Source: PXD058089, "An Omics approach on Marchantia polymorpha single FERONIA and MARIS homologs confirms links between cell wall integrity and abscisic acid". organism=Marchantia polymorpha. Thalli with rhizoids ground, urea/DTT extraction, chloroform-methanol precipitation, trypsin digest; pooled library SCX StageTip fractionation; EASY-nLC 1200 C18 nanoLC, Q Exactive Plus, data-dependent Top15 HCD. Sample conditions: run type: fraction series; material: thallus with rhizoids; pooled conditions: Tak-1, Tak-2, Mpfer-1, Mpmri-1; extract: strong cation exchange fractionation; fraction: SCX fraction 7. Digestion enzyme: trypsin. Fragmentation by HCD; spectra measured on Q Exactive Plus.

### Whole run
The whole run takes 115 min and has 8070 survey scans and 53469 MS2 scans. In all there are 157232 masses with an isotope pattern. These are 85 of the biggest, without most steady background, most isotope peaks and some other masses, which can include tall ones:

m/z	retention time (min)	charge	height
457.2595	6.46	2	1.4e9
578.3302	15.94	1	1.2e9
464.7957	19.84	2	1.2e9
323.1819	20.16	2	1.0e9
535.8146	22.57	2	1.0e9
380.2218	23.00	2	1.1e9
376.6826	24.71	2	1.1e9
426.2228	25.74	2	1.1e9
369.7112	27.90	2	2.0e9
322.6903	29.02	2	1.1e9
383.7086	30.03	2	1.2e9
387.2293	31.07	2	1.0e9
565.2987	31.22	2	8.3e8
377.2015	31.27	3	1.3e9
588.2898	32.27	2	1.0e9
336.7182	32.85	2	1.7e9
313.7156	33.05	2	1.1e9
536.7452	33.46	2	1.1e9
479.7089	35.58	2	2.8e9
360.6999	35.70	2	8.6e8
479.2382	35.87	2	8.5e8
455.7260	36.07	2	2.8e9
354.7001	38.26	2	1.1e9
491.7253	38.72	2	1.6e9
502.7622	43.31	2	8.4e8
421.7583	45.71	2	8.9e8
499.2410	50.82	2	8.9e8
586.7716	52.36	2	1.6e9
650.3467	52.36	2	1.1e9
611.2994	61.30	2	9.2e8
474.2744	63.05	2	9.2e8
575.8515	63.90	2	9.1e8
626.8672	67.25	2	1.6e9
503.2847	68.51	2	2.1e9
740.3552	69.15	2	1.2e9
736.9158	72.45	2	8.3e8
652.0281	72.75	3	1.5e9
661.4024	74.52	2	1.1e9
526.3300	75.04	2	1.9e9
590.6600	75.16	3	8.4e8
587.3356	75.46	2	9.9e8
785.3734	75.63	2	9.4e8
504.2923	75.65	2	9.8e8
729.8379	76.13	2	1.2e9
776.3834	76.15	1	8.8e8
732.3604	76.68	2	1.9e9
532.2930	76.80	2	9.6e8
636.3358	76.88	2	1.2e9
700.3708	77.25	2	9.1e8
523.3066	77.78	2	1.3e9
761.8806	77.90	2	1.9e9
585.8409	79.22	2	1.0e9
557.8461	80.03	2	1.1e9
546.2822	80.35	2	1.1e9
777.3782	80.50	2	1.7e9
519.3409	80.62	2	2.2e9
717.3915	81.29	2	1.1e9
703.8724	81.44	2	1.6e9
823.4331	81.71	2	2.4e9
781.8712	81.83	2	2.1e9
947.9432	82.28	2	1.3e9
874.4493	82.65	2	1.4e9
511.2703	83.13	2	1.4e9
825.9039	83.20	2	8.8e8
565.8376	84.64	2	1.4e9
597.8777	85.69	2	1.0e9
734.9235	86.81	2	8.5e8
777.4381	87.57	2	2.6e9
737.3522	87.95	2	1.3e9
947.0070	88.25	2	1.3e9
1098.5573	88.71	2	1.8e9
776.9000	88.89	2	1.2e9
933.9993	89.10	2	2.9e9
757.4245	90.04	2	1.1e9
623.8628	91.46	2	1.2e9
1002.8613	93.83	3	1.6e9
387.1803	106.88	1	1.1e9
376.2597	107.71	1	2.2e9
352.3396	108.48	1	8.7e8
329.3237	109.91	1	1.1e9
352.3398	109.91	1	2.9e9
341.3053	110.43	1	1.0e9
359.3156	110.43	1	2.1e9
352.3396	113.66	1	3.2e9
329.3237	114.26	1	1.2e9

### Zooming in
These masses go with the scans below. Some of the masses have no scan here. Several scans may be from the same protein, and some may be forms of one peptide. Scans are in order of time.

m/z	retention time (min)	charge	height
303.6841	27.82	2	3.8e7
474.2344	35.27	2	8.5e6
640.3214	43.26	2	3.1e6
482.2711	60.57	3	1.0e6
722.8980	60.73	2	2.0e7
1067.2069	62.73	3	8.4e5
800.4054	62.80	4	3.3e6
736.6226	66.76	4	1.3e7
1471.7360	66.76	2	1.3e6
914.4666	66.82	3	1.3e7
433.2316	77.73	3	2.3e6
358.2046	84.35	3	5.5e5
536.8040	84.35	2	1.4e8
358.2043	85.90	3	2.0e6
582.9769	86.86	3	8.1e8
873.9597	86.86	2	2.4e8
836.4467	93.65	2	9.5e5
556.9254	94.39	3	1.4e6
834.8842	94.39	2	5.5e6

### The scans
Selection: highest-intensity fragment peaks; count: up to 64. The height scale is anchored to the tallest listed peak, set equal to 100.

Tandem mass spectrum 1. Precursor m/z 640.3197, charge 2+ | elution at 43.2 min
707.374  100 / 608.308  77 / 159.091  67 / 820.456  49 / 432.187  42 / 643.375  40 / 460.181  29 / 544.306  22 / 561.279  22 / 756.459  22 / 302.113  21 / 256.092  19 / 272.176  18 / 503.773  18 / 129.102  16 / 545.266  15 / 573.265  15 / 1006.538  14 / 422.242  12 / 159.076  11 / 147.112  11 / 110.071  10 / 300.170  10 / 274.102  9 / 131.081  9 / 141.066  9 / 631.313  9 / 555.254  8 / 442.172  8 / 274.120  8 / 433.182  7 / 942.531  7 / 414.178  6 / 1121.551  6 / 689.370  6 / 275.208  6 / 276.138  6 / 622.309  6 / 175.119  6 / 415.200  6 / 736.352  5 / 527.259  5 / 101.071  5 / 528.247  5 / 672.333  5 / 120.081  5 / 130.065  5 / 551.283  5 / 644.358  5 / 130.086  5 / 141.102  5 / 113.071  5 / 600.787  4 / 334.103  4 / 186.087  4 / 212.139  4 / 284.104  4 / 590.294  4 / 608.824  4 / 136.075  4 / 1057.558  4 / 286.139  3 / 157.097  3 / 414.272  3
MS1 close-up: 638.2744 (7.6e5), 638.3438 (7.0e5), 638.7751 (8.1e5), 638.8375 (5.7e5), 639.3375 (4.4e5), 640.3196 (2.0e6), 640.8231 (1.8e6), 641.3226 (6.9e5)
Peak identities: 129.102 = y1-H2O, 130.086 = y1-NH3, 131.081 = a2, 141.066 = b2-H2O, 147.112 = y1, 157.097 = internal VG, 159.076 = b2, 159.091 = immonium W, 256.092 = b3-H2O, 272.176 = internal WI-CO, 274.102 = b3, 274.120 = internal DW-CO, 275.208 = y2, 276.138 = internal M(+15.99)K, 286.139 = internal VGE, 300.170 = internal WI, 302.113 = internal DW, 422.242 = y3, 432.187 = a4, 442.172 = b4-H2O, 460.181 = b4, 503.773 = y8^2+, 544.306 = y5-CH4SO, 551.283 = y4, 555.254 = b5-H2O, 561.279 = y9^2+, 573.265 = b5, 590.294 = y5-H2O, 608.308 = y5, 631.313 = precursor-H2O^2+, 643.375 = y6-CH4SO, 672.333 = b6, 689.370 = y6-H2O, 707.374 = y6, 756.459 = y7-CH4SO, 820.456 = y7, 1006.538 = y8, 1057.558 = y9-CH4SO, 1121.551 = y9
Matches:
1) GTDWIVGEM(+15.99)KK, probability 99%
Protein: NADH dehydrogenase [ubiquinone] flavoprotein 1, mitochondrial (AXG93_977s1130, A0A176WBR8)

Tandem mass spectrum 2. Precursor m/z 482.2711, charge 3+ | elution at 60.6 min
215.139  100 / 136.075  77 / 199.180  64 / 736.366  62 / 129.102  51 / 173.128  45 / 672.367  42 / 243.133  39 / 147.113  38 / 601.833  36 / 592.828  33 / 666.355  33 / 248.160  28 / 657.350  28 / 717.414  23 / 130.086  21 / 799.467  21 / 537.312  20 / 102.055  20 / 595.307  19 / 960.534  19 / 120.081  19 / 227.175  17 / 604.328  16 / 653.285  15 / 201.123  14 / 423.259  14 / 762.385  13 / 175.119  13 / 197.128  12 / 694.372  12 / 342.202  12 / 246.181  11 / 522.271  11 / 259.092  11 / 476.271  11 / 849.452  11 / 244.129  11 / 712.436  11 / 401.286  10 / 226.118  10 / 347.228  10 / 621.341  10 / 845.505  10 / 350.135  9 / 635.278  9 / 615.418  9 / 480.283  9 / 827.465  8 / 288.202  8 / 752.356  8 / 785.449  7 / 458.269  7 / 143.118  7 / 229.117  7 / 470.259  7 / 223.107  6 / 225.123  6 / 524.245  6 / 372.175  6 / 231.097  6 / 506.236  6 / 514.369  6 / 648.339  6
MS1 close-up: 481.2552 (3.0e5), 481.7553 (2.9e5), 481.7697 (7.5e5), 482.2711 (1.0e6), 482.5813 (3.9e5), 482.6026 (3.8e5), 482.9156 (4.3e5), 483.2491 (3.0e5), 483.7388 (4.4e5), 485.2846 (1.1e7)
Peak identities: 102.055 = immonium E, 129.102 = y1-H2O, 130.086 = y1-NH3, 147.113 = y1, 215.139 = a2, 225.123 = b2-H2O, 243.133 = b2, 248.160 = y2, 347.228 = y3, 372.175 = b3, 423.259 = y7^2+, 470.259 = internal LQEV, 476.271 = y4, 537.312 = y9^2+, 592.828 = y10-H2O^2+, 601.833 = y10^2+, 604.328 = y5, 657.350 = y11-H2O^2+, 666.355 = y11^2+, 717.414 = y6, 845.505 = y7, 960.534 = y8
Matches:
1) LEEIDKLQEVTK, probability 90%
Protein: NADH dehydrogenase [ubiquinone] flavoprotein 1, mitochondrial (AXG93_977s1130, A0A176WBR8)

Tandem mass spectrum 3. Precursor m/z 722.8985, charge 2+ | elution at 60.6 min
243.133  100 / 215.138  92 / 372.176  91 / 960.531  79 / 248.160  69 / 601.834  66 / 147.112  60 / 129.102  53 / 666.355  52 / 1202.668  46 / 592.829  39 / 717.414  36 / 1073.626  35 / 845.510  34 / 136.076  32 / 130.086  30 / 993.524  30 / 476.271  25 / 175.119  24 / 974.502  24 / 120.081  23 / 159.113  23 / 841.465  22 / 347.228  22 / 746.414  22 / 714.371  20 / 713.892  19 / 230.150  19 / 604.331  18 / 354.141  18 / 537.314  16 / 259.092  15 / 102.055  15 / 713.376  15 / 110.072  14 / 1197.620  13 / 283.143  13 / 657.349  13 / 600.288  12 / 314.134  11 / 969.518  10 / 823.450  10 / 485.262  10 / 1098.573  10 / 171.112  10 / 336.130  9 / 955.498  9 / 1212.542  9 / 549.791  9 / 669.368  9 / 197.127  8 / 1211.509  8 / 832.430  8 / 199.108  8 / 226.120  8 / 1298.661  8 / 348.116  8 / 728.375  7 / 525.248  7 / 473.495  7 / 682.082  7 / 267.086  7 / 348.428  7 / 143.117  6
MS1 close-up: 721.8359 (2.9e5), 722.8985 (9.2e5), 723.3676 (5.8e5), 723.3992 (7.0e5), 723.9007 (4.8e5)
The same neutral mass as scan 2, at another charge and at about the same time. The peaks in common include scan 2's y4, y5, y6, y7, y8, y9^2+, y10^2+ and y11^2+.
Peak identities: 102.055 = immonium E, 129.102 = y1-H2O, 130.086 = y1-NH3, 147.112 = y1, 215.138 = a2, 230.150 = y2-H2O, 243.133 = b2, 248.160 = y2, 259.092 = internal EE, 347.228 = y3, 372.176 = b3, 476.271 = y4, 485.262 = b4, 537.314 = y9^2+, 549.791 = b9^2+, 592.829 = y10-H2O^2+, 600.288 = b5, 601.834 = y10^2+, 604.331 = y5, 657.349 = y11-H2O^2+, 666.355 = y11^2+, 713.892 = precursor-H2O^2+, 717.414 = y6, 728.375 = b6, 823.450 = b7-H2O, 841.465 = b7, 845.510 = y7, 960.531 = y8, 969.518 = b8, 1073.626 = y9, 1098.573 = b9, 1197.620 = b10, 1202.668 = y10
Matches:
1) LEEIDKLQEVTK, probability 99%
Protein: NADH dehydrogenase [ubiquinone] flavoprotein 1, mitochondrial (AXG93_977s1130, A0A176WBR8)

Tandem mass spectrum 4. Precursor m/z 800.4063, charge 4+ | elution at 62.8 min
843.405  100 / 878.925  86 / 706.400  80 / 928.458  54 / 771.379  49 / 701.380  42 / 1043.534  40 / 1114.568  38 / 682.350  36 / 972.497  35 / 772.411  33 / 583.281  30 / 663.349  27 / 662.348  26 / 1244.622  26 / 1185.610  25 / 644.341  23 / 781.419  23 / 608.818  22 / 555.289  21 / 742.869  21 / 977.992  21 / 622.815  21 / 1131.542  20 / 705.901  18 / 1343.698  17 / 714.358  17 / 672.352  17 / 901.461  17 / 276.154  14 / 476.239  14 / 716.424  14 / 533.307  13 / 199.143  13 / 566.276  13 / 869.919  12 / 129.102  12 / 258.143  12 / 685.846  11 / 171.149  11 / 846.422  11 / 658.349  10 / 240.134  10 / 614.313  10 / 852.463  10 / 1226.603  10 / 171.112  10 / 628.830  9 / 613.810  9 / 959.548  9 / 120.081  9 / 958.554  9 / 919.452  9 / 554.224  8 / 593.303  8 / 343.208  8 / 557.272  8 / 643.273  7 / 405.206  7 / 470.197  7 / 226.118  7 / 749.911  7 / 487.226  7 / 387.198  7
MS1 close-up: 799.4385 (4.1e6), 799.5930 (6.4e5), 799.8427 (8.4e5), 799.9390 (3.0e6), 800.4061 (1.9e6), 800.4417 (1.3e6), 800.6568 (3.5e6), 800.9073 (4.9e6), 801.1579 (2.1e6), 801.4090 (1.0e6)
Peak identities: 120.081 = immonium F, 129.102 = y1-H2O, 171.112 = internal GI, 171.149 = internal VV-CO, 199.143 = internal VV, 240.134 = b2-H2O, 258.143 = b2, 276.154 = y2, 387.198 = b3-H2O, 476.239 = y4, 557.272 = b13-H2O^2+, 566.276 = b13^2+, 593.303 = y12^2+, 613.810 = b14-H2O^2+, 614.313 = b14-H2O^2+ isotope, 622.815 = b14^2+, 628.830 = y13^2+, 644.341 = b6-H2O, 662.348 = b6, 663.349 = b15-H2O^2+, 672.352 = b15^2+, 685.846 = y15^2+, 701.380 = y6, 714.358 = y16^2+, 742.869 = y17^2+, 771.379 = y18^2+, 772.411 = y7, 843.405 = y20^2+, 869.919 = y21-H2O^2+, 878.925 = y21^2+, 901.461 = y8, 919.452 = y22-H2O^2+, 928.458 = y22^2+, 972.497 = y9, 977.992 = y23^2+, 1043.534 = y10, 1114.568 = y11, 1131.542 = b13, 1185.610 = y12, 1226.603 = b14-H2O, 1244.622 = b14, 1343.698 = b15
Matches:
1) EKFASVPSGGGGGIVVASGGGGGGAAAAAEAPKAEEK, probability 99%
Protein: Uncharacterized protein (AXG93_1130s1180, A0A176VIV8)

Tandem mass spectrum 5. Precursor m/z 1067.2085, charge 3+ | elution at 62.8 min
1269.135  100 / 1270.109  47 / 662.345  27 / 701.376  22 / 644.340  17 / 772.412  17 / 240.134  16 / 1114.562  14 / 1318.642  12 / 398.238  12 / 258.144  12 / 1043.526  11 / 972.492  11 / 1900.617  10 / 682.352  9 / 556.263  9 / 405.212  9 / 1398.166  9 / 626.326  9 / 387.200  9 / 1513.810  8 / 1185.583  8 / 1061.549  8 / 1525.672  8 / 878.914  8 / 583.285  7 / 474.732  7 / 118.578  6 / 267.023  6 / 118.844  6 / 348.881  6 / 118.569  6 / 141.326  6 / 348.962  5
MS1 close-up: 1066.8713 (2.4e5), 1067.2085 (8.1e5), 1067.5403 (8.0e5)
Peak identities: 240.134 = b2-H2O, 258.144 = b2, 387.200 = b3-H2O, 405.212 = b3, 644.340 = b6-H2O, 662.345 = b6, 701.376 = y6, 772.412 = y7, 878.914 = y21^2+, 972.492 = y9, 1043.526 = y10, 1114.562 = y11, 1185.583 = y12, 1269.135 = y31^2+, 1318.642 = y32^2+, 1513.810 = b17
Matches:
1) EKFASVPSGGGGGIVVASGGGGGGAAAAAEAPKAEEK with an M+1 precursor, probability 90%
Protein: Uncharacterized protein (AXG93_1130s1180, A0A176VIV8)

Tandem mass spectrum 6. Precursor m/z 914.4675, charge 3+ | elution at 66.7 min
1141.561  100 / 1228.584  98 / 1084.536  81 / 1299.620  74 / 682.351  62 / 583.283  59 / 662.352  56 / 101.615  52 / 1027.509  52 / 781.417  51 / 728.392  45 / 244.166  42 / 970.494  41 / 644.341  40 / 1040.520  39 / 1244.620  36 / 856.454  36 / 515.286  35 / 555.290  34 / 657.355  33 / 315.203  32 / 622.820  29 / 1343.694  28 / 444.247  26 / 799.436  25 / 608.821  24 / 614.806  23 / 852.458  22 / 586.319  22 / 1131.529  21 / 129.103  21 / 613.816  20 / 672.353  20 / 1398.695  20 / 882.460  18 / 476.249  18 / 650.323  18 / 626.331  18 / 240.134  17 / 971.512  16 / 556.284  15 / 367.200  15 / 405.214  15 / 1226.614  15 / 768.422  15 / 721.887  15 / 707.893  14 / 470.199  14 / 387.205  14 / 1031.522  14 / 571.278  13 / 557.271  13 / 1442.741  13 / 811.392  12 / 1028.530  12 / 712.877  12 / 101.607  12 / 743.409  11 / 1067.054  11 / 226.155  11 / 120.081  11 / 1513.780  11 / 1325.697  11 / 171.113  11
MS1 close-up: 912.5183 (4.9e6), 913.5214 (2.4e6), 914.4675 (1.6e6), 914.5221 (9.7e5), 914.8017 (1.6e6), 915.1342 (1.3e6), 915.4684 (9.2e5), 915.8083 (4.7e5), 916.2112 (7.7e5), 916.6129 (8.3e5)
Relative to scan 4, the neutral mass is about 457.22 Da lighter. Recurring here: scan 4's b6, b13, b14, b14^2+, b15 and b15^2+. Shifted by that mass: scan 4's y6 to 244.166 (y2 here), y7 to 315.203 (y3 here), y8 to 444.247 (y4 here), y9 to 515.286 (y5 here), y10 to 586.319 (y6 here).
Peak identities: 120.081 = immonium F, 129.103 = y1-H2O, 171.113 = internal GI, 226.155 = y2-H2O, 240.134 = b2-H2O, 244.166 = y2, 315.203 = y3, 387.205 = b3-H2O, 405.214 = b3, 444.247 = y4, 476.249 = b4, 515.286 = y5, 557.271 = b13-H2O^2+, 571.278 = y15^2+, 586.319 = y6, 613.816 = b14-H2O^2+, 614.806 = y16^2+, 622.820 = b14^2+, 644.341 = b6-H2O, 650.323 = y17^2+, 657.355 = y7, 662.352 = b6, 672.353 = b15^2+, 712.877 = b16-H2O^2+, 721.887 = b16^2+, 728.392 = y8, 781.417 = y9-H2O, 799.436 = y9, 856.454 = y10, 882.460 = y23-H2O^2+, 970.494 = y12, 1027.509 = y13, 1031.522 = y27-H2O^2+, 1040.520 = y27^2+, 1084.536 = y14, 1131.529 = b13, 1141.561 = y15, 1226.614 = b14-H2O, 1228.584 = y16, 1244.620 = b14, 1299.620 = y17, 1325.697 = b15-H2O, 1343.694 = b15, 1398.695 = y18, 1442.741 = b16, 1513.780 = b17
Matches:
1) EKFASVPSGGGGGIVVASGGGGGGAAAAAEAPK, probability 99%
Protein: Uncharacterized protein (AXG93_1130s1180, A0A176VIV8)

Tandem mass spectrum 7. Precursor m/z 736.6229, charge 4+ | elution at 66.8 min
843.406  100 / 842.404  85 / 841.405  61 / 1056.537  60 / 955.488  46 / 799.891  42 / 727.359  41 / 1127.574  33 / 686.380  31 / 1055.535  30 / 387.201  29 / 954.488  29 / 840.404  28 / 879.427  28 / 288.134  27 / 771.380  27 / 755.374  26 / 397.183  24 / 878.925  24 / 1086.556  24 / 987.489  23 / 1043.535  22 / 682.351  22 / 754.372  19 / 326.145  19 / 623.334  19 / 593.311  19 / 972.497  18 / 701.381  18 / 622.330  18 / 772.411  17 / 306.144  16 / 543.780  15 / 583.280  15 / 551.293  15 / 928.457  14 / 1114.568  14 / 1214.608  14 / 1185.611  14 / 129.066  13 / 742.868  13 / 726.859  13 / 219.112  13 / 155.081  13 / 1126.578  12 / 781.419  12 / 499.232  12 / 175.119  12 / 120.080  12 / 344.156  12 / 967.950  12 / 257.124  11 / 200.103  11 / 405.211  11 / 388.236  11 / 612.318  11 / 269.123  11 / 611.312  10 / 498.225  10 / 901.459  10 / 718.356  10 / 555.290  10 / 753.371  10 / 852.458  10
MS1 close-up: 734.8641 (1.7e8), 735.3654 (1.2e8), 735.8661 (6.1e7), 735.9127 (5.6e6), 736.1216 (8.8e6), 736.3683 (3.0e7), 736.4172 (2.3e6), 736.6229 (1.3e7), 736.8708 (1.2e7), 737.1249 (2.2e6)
Peak identities: 120.080 = immonium F, 129.066 = internal GA, 200.103 = internal GAA, 219.112 = b2, 257.124 = internal GGAA, 288.134 = b3-H2O, 306.144 = b3, 387.201 = b4-H2O, 405.211 = b4, 593.311 = y12^2+, 701.381 = y6, 742.868 = y17^2+, 771.380 = y18^2+, 772.411 = y7, 799.891 = y19^2+, 843.406 = y20^2+, 878.925 = y21^2+, 879.427 = y21^2+ isotope, 901.459 = y8, 928.457 = y22^2+, 954.488 = y9-H2O, 955.488 = y9-H2O isotope, 972.497 = y9, 987.489 = b12, 1043.535 = y10, 1086.556 = b13, 1114.568 = y11
Matches:
1) FASVPSGGGGGIVVASGGGGGGAAAAAEAPKAEEK with an M+2 precursor, probability 99%
Protein: Uncharacterized protein (AXG93_1130s1180, A0A176VIV8)

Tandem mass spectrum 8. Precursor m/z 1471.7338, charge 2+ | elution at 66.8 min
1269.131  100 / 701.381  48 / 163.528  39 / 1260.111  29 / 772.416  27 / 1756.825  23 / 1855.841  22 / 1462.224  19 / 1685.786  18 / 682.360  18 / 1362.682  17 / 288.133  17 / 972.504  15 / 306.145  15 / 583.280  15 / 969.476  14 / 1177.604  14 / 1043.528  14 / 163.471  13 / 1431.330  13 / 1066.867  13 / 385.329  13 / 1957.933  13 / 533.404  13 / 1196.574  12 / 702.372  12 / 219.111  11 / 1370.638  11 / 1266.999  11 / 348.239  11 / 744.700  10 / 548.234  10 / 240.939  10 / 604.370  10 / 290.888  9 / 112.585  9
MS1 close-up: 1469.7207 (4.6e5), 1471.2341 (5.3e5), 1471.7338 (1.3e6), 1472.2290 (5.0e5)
Peak identities: 219.111 = b2, 288.133 = b3-H2O, 306.145 = b3, 701.381 = y6, 772.416 = y7, 969.476 = b12-H2O, 972.504 = y9, 1043.528 = y10, 1260.111 = b32-H2O^2+, 1269.131 = b32^2+, 1462.224 = precursor-H2O^2+, 1685.786 = y20, 1756.825 = y21
Matches:
1) FASVPSGGGGGIVVASGGGGGGAAAAAEAPKAEEK with an M+1 precursor, probability 90%
Protein: Uncharacterized protein (AXG93_1130s1180, A0A176VIV8)

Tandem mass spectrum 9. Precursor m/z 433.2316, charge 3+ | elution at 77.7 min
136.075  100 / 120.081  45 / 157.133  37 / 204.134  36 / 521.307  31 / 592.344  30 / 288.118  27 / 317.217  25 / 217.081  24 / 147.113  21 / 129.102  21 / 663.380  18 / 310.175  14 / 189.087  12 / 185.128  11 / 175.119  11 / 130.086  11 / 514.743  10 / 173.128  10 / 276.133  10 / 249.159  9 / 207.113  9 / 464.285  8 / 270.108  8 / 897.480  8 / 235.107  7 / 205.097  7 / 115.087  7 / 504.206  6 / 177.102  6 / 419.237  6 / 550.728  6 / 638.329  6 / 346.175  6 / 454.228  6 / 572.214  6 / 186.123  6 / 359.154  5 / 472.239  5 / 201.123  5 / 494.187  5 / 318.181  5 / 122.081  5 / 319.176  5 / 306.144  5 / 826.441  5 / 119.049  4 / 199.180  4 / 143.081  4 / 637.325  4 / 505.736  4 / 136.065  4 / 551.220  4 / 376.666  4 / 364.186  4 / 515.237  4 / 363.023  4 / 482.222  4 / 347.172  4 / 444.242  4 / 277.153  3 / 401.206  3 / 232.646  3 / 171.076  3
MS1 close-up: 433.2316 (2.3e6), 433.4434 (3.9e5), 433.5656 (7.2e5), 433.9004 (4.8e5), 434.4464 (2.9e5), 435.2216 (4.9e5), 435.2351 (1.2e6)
Peak identities: 115.087 = internal AA-CO, 120.081 = immonium F, 129.102 = y1-H2O, 130.086 = y1-NH3, 136.075 = immonium Y, 143.081 = internal AA, 147.113 = y1, 157.133 = a2, 173.128 = internal LS-CO, 177.102 = internal GF-CO, 185.128 = b2, 186.123 = y2-H2O, 189.087 = internal SE-CO, 201.123 = internal LS, 204.134 = y2, 205.097 = internal GF, 207.113 = internal AY-CO, 217.081 = internal SE, 232.646 = y4^2+, 235.107 = internal AY, 270.108 = internal SEA-H2O, 276.133 = internal AGF, 288.118 = internal SEA, 306.144 = internal AYA, 317.217 = y3, 318.181 = internal GFL, 347.172 = internal AAGF, 401.206 = b4, 444.242 = a5, 454.228 = b5-H2O, 464.285 = y4, 472.239 = b5, 521.307 = y5, 592.344 = y6, 663.380 = y7, 826.441 = y8, 897.480 = y9
Matches:
1) ALSEAYAAGFLGK, probability 99%
Protein: NADH dehydrogenase [ubiquinone] flavoprotein 1, mitochondrial (AXG93_977s1130, A0A176WBR8)

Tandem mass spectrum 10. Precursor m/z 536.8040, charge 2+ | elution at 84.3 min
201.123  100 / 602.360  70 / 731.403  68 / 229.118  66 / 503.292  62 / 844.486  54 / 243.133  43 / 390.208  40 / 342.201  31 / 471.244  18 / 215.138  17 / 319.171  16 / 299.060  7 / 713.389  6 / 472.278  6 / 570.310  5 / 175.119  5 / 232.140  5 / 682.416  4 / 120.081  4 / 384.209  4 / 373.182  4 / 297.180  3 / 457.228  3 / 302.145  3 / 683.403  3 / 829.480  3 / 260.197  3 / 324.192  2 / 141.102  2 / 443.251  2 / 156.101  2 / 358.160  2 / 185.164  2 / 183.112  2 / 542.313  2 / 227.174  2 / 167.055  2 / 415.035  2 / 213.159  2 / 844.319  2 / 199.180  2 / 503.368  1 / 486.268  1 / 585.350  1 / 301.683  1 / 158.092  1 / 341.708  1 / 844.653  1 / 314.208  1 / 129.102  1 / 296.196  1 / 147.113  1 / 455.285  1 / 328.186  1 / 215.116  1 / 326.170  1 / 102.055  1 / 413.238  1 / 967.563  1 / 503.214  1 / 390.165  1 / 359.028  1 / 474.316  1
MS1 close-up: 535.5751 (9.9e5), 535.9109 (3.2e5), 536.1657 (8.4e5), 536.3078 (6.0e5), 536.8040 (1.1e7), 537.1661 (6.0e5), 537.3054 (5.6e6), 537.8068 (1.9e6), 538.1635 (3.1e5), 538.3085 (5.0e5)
Peak identities: 102.055 = immonium E, 158.092 = y1-NH3, 175.119 = y1, 185.164 = internal VL-CO, 199.180 = internal IL-CO, 201.123 = a2, 213.159 = internal VL, 215.116 = y2-NH3, 215.138 = internal LE-CO, 227.174 = internal IL, 229.118 = b2, 232.140 = y2, 243.133 = internal LE, 301.683 = y6^2+, 302.145 = y3-NH3, 314.208 = a3, 319.171 = y3, 324.192 = b3-H2O, 342.201 = b3, 373.182 = y4-NH3, 390.208 = y4, 413.238 = internal EVLA, 443.251 = a4, 455.285 = internal ILEV, 471.244 = b4, 486.268 = y5-NH3, 503.292 = y5, 542.313 = a5, 570.310 = b5, 602.360 = y6, 713.389 = y7-H2O, 731.403 = y7, 844.486 = y8
Matches:
1) DILEVLASGR, probability 50%
2) DILEVIASGR, probability 50%
Mass alone cannot separate the I and L versions.
Protein: Uncharacterized protein (AXG93_1130s1180, A0A176VIV8)

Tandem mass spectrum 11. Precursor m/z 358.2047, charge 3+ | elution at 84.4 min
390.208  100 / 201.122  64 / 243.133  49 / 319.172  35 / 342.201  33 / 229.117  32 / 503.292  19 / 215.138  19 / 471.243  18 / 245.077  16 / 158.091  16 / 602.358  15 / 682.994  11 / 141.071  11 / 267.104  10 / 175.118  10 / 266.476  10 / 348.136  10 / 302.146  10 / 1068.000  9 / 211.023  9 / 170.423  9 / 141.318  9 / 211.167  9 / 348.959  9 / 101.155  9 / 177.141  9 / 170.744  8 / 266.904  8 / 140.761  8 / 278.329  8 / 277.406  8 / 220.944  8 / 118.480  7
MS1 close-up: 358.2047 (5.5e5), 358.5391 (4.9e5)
Peak identities: 158.091 = y1-NH3, 175.118 = y1, 201.122 = a2, 215.138 = internal LE-CO, 229.117 = b2, 243.133 = internal LE, 302.146 = y3-NH3, 319.172 = y3, 342.201 = b3, 390.208 = y4, 471.243 = b4, 503.292 = y5, 602.358 = y6
Matches:
1) DILEVLASGR, probability 50%
2) DILEVIASGR, probability 50%
Mass alone cannot separate the I and L versions.
Protein: Uncharacterized protein (AXG93_1130s1180, A0A176VIV8)

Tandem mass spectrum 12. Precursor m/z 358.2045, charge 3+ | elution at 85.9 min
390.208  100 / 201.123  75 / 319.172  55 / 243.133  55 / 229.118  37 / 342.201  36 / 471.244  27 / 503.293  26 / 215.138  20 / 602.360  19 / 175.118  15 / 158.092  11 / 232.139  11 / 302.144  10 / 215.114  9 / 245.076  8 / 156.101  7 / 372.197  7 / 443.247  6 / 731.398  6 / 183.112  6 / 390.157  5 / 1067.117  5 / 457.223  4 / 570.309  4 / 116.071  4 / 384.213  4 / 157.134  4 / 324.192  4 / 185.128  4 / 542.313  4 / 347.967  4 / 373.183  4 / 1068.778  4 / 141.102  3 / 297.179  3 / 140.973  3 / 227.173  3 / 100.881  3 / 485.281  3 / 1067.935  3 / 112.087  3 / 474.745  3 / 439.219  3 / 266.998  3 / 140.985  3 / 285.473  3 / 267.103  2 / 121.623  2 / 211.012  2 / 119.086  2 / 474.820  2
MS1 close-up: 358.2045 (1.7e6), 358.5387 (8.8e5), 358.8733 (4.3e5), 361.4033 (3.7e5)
Peak identities: 112.087 = immonium R-NH3, 157.134 = internal LA-CO, 158.092 = y1-NH3, 175.118 = y1, 185.128 = internal LA, 201.123 = a2, 215.114 = y2-NH3, 215.138 = internal LE-CO, 227.173 = internal IL, 229.118 = b2, 232.139 = y2, 243.133 = internal LE, 302.144 = y3-NH3, 319.172 = y3, 324.192 = b3-H2O, 342.201 = b3, 372.197 = y4-H2O, 373.183 = y4-NH3, 390.208 = y4, 443.247 = a4, 471.244 = b4, 485.281 = y5-H2O, 503.293 = y5, 542.313 = a5, 570.309 = b5, 602.360 = y6, 731.398 = y7
Matches:
1) DILEVLASGR, probability 50%
2) DILEVIASGR, probability 50%
Mass alone cannot separate the I and L versions.
Protein: Uncharacterized protein (AXG93_1130s1180, A0A176VIV8)

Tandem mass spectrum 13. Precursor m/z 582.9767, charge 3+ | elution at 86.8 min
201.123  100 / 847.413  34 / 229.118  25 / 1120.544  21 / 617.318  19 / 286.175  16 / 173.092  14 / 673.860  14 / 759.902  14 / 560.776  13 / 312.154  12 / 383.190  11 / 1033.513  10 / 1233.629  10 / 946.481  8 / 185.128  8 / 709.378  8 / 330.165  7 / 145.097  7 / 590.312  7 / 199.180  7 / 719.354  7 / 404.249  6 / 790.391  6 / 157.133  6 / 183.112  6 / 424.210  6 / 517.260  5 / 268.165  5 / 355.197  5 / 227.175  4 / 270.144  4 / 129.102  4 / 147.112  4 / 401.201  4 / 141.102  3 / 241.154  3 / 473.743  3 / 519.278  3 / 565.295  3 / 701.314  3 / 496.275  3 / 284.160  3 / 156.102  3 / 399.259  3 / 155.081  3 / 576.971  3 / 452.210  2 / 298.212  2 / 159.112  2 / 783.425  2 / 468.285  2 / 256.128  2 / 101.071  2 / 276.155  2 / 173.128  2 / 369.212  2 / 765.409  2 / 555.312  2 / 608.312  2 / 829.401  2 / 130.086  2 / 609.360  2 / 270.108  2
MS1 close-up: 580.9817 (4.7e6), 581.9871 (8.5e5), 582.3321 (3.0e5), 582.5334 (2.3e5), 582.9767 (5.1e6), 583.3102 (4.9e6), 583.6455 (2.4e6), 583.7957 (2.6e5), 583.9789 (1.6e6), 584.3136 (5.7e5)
Peak identities: 129.102 = y1-H2O, 130.086 = y1-NH3, 145.097 = internal TA-CO, 147.112 = y1, 155.081 = internal TA-H2O, 157.133 = internal AI-CO, 173.092 = internal TA, 185.128 = internal AI, 199.180 = internal IL-CO, 201.123 = a2, 227.175 = internal IL, 229.118 = b2, 268.165 = internal LTA-H2O, 276.155 = y2, 286.175 = internal LTA, 298.212 = internal AIL, 312.154 = b3-H2O, 330.165 = b3, 383.190 = b4-H2O, 399.259 = internal LTAI, 401.201 = b4, 404.249 = y3, 424.210 = y8^2+, 473.743 = y9^2+, 496.275 = b5-H2O, 517.260 = y10^2+, 519.278 = y4, 560.776 = y11^2+, 576.971 = precursor-H2O^3+, 590.312 = y5, 608.312 = y12-H2O^2+, 609.360 = b6-H2O, 617.318 = y12^2+, 673.860 = y13^2+, 709.378 = y14^2+, 719.354 = y6, 759.902 = y15^2+, 783.425 = b8-H2O, 790.391 = y7, 829.401 = y8-H2O, 847.413 = y8, 946.481 = y9, 1033.513 = y10, 1120.544 = y11, 1233.629 = y12
Matches:
1) DLTAILSSVGAEADKEK, probability 99%
Protein: Uncharacterized protein (AXG93_1130s1180, A0A176VIV8)

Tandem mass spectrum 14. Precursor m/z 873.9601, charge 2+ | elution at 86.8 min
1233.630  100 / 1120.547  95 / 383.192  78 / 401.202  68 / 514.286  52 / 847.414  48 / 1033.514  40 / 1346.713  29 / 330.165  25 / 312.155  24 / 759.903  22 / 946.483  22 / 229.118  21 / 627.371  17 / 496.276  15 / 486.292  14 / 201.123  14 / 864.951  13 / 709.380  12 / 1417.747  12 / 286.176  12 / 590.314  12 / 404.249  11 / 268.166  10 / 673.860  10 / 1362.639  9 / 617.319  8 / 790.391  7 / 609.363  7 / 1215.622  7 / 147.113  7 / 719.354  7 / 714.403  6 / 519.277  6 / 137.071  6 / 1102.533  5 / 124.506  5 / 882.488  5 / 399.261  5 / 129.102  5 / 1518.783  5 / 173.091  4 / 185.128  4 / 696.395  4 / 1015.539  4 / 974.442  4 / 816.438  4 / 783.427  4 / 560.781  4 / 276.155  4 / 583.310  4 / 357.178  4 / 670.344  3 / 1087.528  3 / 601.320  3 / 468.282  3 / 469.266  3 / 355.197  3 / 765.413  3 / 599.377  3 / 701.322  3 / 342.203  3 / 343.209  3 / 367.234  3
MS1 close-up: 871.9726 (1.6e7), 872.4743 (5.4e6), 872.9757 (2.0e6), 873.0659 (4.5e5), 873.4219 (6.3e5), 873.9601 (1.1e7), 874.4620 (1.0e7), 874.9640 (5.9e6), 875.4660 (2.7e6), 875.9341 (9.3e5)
Same neutral mass as scan 13, at another charge and at about the same time. Recurring here: that scan's y10, y11, y11^2+, y12, y12^2+, y13^2+, y14^2+ and y15^2+.
Peak identities: 129.102 = y1-H2O, 147.113 = y1, 173.091 = internal TA, 185.128 = internal AI, 201.123 = a2, 229.118 = b2, 268.166 = internal LTA-H2O, 276.155 = y2, 286.176 = internal LTA, 312.155 = b3-H2O, 330.165 = b3, 357.178 = internal VGAE, 383.192 = b4-H2O, 399.261 = internal LTAI, 401.202 = b4, 404.249 = y3, 486.292 = a5, 496.276 = b5-H2O, 514.286 = b5, 519.277 = y4, 560.781 = y11^2+, 590.314 = y5, 599.377 = a6, 609.363 = b6-H2O, 617.319 = y12^2+, 627.371 = b6, 673.860 = y13^2+, 696.395 = b7-H2O, 709.380 = y14^2+, 714.403 = b7, 719.354 = y6, 759.903 = y15^2+, 783.427 = b8-H2O, 790.391 = y7, 816.438 = y16^2+, 847.414 = y8, 864.951 = precursor-H2O^2+, 882.488 = b9-H2O, 946.483 = y9, 1033.514 = y10, 1102.533 = y11-H2O, 1120.547 = y11, 1215.622 = y12-H2O, 1233.630 = y12, 1346.713 = y13, 1417.747 = y14
Matches:
1) DLTAILSSVGAEADKEK, probability 99%
Protein: Uncharacterized protein (AXG93_1130s1180, A0A176VIV8)

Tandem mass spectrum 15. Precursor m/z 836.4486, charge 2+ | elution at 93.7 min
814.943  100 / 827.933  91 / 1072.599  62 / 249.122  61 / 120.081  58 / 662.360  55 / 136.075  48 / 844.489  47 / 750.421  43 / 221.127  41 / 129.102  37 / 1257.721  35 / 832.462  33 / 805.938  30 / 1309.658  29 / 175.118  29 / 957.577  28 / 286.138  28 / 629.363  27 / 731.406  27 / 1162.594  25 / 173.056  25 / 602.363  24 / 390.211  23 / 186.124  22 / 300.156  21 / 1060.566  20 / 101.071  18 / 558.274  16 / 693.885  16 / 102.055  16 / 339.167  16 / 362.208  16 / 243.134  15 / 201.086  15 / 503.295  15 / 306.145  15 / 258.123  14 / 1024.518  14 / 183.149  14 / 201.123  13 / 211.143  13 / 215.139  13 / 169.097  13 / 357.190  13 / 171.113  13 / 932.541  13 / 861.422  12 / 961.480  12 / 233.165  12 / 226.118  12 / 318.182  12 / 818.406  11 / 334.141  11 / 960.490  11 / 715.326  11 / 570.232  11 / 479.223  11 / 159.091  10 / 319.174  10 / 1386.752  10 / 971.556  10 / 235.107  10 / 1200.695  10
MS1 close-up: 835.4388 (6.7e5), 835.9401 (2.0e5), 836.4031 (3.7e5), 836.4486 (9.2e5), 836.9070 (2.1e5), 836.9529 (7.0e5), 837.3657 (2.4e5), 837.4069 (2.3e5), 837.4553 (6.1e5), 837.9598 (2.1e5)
Peak identities: 102.055 = immonium E, 173.056 = b1, 175.118 = y1, 286.138 = b2, 300.156 = internal LEG, 319.174 = y3, 390.211 = y4, 503.295 = y5, 602.363 = y6, 629.363 = y12^2+, 693.885 = y13^2+, 715.326 = b6, 731.406 = y7, 750.421 = y14^2+, 827.933 = precursor-NH3^2+, 844.489 = y8, 957.577 = y9, 1072.599 = y10, 1200.695 = y11, 1257.721 = y12, 1386.752 = y13
Matches:
1) (+43.01)-ELEGKDILEVLASGR, probability 60%
2) (+43.01)-ELEGKDILEVIASGR, probability 30%
Mass alone cannot separate the I and L versions.
Protein: Uncharacterized protein (AXG93_1130s1180, A0A176VIV8)

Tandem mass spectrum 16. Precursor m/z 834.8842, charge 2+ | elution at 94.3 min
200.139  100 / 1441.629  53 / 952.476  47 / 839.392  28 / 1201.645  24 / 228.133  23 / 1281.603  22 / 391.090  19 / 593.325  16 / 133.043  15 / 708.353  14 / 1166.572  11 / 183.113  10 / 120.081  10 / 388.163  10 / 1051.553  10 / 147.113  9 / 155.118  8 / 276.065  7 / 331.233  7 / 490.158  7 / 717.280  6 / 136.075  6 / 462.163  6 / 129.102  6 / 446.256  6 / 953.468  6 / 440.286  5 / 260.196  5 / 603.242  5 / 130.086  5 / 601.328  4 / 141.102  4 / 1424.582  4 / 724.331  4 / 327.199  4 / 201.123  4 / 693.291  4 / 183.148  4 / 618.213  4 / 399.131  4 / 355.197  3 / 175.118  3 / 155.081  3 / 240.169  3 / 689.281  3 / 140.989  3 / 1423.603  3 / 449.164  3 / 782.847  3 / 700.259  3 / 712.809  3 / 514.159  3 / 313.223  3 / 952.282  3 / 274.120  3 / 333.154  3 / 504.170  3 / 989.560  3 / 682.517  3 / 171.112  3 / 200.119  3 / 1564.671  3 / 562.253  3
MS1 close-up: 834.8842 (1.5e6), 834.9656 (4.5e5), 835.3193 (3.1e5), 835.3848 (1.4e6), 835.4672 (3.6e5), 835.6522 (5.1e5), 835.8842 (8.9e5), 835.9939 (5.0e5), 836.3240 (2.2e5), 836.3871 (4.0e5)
Peak identities: 120.081 = immonium F, 129.102 = y1-H2O, 130.086 = y1-NH3, 133.043 = immonium C(cam), 147.113 = y1, 200.139 = a2, 228.133 = b2, 260.196 = y2, 274.120 = internal IC(+57.02), 276.065 = internal C(+57.02)D, 313.223 = y3-H2O, 331.233 = y3, 388.163 = b3, 391.090 = internal C(+57.02)DD, 446.256 = y4, 449.164 = internal DFDA, 490.158 = internal C(+57.02)DDV, 504.170 = internal IC(+57.02)DD, 593.325 = y5, 618.213 = b5, 700.259 = b6-NH3, 708.353 = y6, 712.809 = y12-NH3^2+, 717.280 = b6, 839.392 = y7, 952.476 = y8, 1051.553 = y9, 1166.572 = y10, 1281.603 = y11, 1423.603 = y12-H2O, 1441.629 = y12
Matches:
1) NIC(+57.02)DDVLMDFDALK, probability 99%
Protein: NADH dehydrogenase [ubiquinone] flavoprotein 1, mitochondrial (AXG93_977s1130, A0A176WBR8)

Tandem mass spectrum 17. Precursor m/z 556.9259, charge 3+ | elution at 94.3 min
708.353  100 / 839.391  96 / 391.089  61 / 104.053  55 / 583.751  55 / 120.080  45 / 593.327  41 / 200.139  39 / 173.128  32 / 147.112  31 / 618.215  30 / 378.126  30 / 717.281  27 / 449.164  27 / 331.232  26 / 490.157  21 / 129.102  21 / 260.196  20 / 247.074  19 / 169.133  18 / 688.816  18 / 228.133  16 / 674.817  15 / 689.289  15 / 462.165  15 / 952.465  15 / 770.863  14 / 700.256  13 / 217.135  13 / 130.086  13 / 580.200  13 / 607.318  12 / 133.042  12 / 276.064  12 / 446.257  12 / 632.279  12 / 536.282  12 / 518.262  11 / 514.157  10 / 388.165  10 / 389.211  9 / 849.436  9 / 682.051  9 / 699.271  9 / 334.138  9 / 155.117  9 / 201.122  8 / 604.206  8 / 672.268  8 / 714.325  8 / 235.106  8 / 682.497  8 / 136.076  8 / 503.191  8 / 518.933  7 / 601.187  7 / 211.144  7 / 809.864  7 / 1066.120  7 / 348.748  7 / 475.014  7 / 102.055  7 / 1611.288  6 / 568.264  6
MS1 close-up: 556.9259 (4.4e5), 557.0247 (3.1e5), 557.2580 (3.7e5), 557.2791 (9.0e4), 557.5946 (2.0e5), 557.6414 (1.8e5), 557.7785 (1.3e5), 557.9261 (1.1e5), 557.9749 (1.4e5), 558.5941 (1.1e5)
Same neutral mass as scan 16, at another charge and at about the same time. The peaks in common include that scan's b6, y1, y2, y3, y4, y5, y6 and y7.
Peak identities: 104.053 = immonium M, 120.080 = immonium F, 129.102 = y1-H2O, 130.086 = y1-NH3, 133.042 = immonium C(cam), 147.112 = y1, 200.139 = a2, 228.133 = b2, 247.074 = internal MD, 260.196 = y2, 276.064 = internal C(+57.02)D, 331.232 = y3, 334.138 = internal FDA, 378.126 = internal DFD, 388.165 = b3, 391.089 = internal C(+57.02)DD, 446.257 = y4, 449.164 = internal DFDA, 490.157 = internal C(+57.02)DDV, 503.191 = b4, 593.327 = y5, 601.187 = b5-NH3, 618.215 = b5, 689.289 = a6, 699.271 = b6-H2O, 700.256 = b6-NH3, 708.353 = y6, 717.281 = b6, 839.391 = y7
Matches:
1) NIC(+57.02)DDVLMDFDALK, probability 99%
Protein: NADH dehydrogenase [ubiquinone] flavoprotein 1, mitochondrial (AXG93_977s1130, A0A176WBR8)

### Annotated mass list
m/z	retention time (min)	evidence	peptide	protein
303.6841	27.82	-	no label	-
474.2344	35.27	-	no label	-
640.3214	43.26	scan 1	GTDWIVGEM(+15.99)KK	NADH dehydrogenase [ubiquinone] flavoprotein 1, mitochondrial (A0A176WBR8)
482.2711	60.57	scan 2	LEEIDKLQEVTK	NADH dehydrogenase [ubiquinone] flavoprotein 1, mitochondrial (A0A176WBR8)
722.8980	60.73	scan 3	LEEIDKLQEVTK	NADH dehydrogenase [ubiquinone] flavoprotein 1, mitochondrial (A0A176WBR8)
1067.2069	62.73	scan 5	EKFASVPSGGGGGIVVASGGGGGGAAAAAEAPKAEEK with an M+1 precursor	Uncharacterized protein (A0A176VIV8)
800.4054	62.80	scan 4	EKFASVPSGGGGGIVVASGGGGGGAAAAAEAPKAEEK	Uncharacterized protein (A0A176VIV8)
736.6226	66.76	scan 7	FASVPSGGGGGIVVASGGGGGGAAAAAEAPKAEEK with an M+2 precursor	Uncharacterized protein (A0A176VIV8)
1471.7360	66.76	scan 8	FASVPSGGGGGIVVASGGGGGGAAAAAEAPKAEEK with an M+1 precursor	Uncharacterized protein (A0A176VIV8)
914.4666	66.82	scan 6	EKFASVPSGGGGGIVVASGGGGGGAAAAAEAPK	Uncharacterized protein (A0A176VIV8)
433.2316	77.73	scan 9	ALSEAYAAGFLGK	NADH dehydrogenase [ubiquinone] flavoprotein 1, mitochondrial (A0A176WBR8)
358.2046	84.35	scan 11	DILEVLASGR (I or L uncertain)	Uncharacterized protein (A0A176VIV8)
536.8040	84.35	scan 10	DILEVLASGR (I or L uncertain)	Uncharacterized protein (A0A176VIV8)
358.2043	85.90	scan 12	DILEVLASGR (I or L uncertain)	Uncharacterized protein (A0A176VIV8)
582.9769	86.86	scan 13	DLTAILSSVGAEADKEK	Uncharacterized protein (A0A176VIV8)
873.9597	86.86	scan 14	DLTAILSSVGAEADKEK	Uncharacterized protein (A0A176VIV8)
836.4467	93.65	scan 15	(+43.01)-ELEGKDILEVLASGR (I or L uncertain)	Uncharacterized protein (A0A176VIV8)
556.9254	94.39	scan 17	NIC(+57.02)DDVLMDFDALK	NADH dehydrogenase [ubiquinone] flavoprotein 1, mitochondrial (A0A176WBR8)
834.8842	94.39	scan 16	NIC(+57.02)DDVLMDFDALK	NADH dehydrogenase [ubiquinone] flavoprotein 1, mitochondrial (A0A176WBR8)

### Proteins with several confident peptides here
- Scans 1, 2, 3, 9, 16 and 17: 4 peptides of NADH dehydrogenase [ubiquinone] flavoprotein 1, mitochondrial (AXG93_977s1130, A0A176WBR8). These scans cover residues 157-167, 257-269, 415-428 and 491-502 of its 550 residues.
- Scans 4, 5, 6, 7, 8, 10, 11, 12, 13, 14 and 15: 6 peptides of Uncharacterized protein (AXG93_1130s1180, A0A176VIV8). These scans cover residues 22-38 and 45-96 of its 117 residues.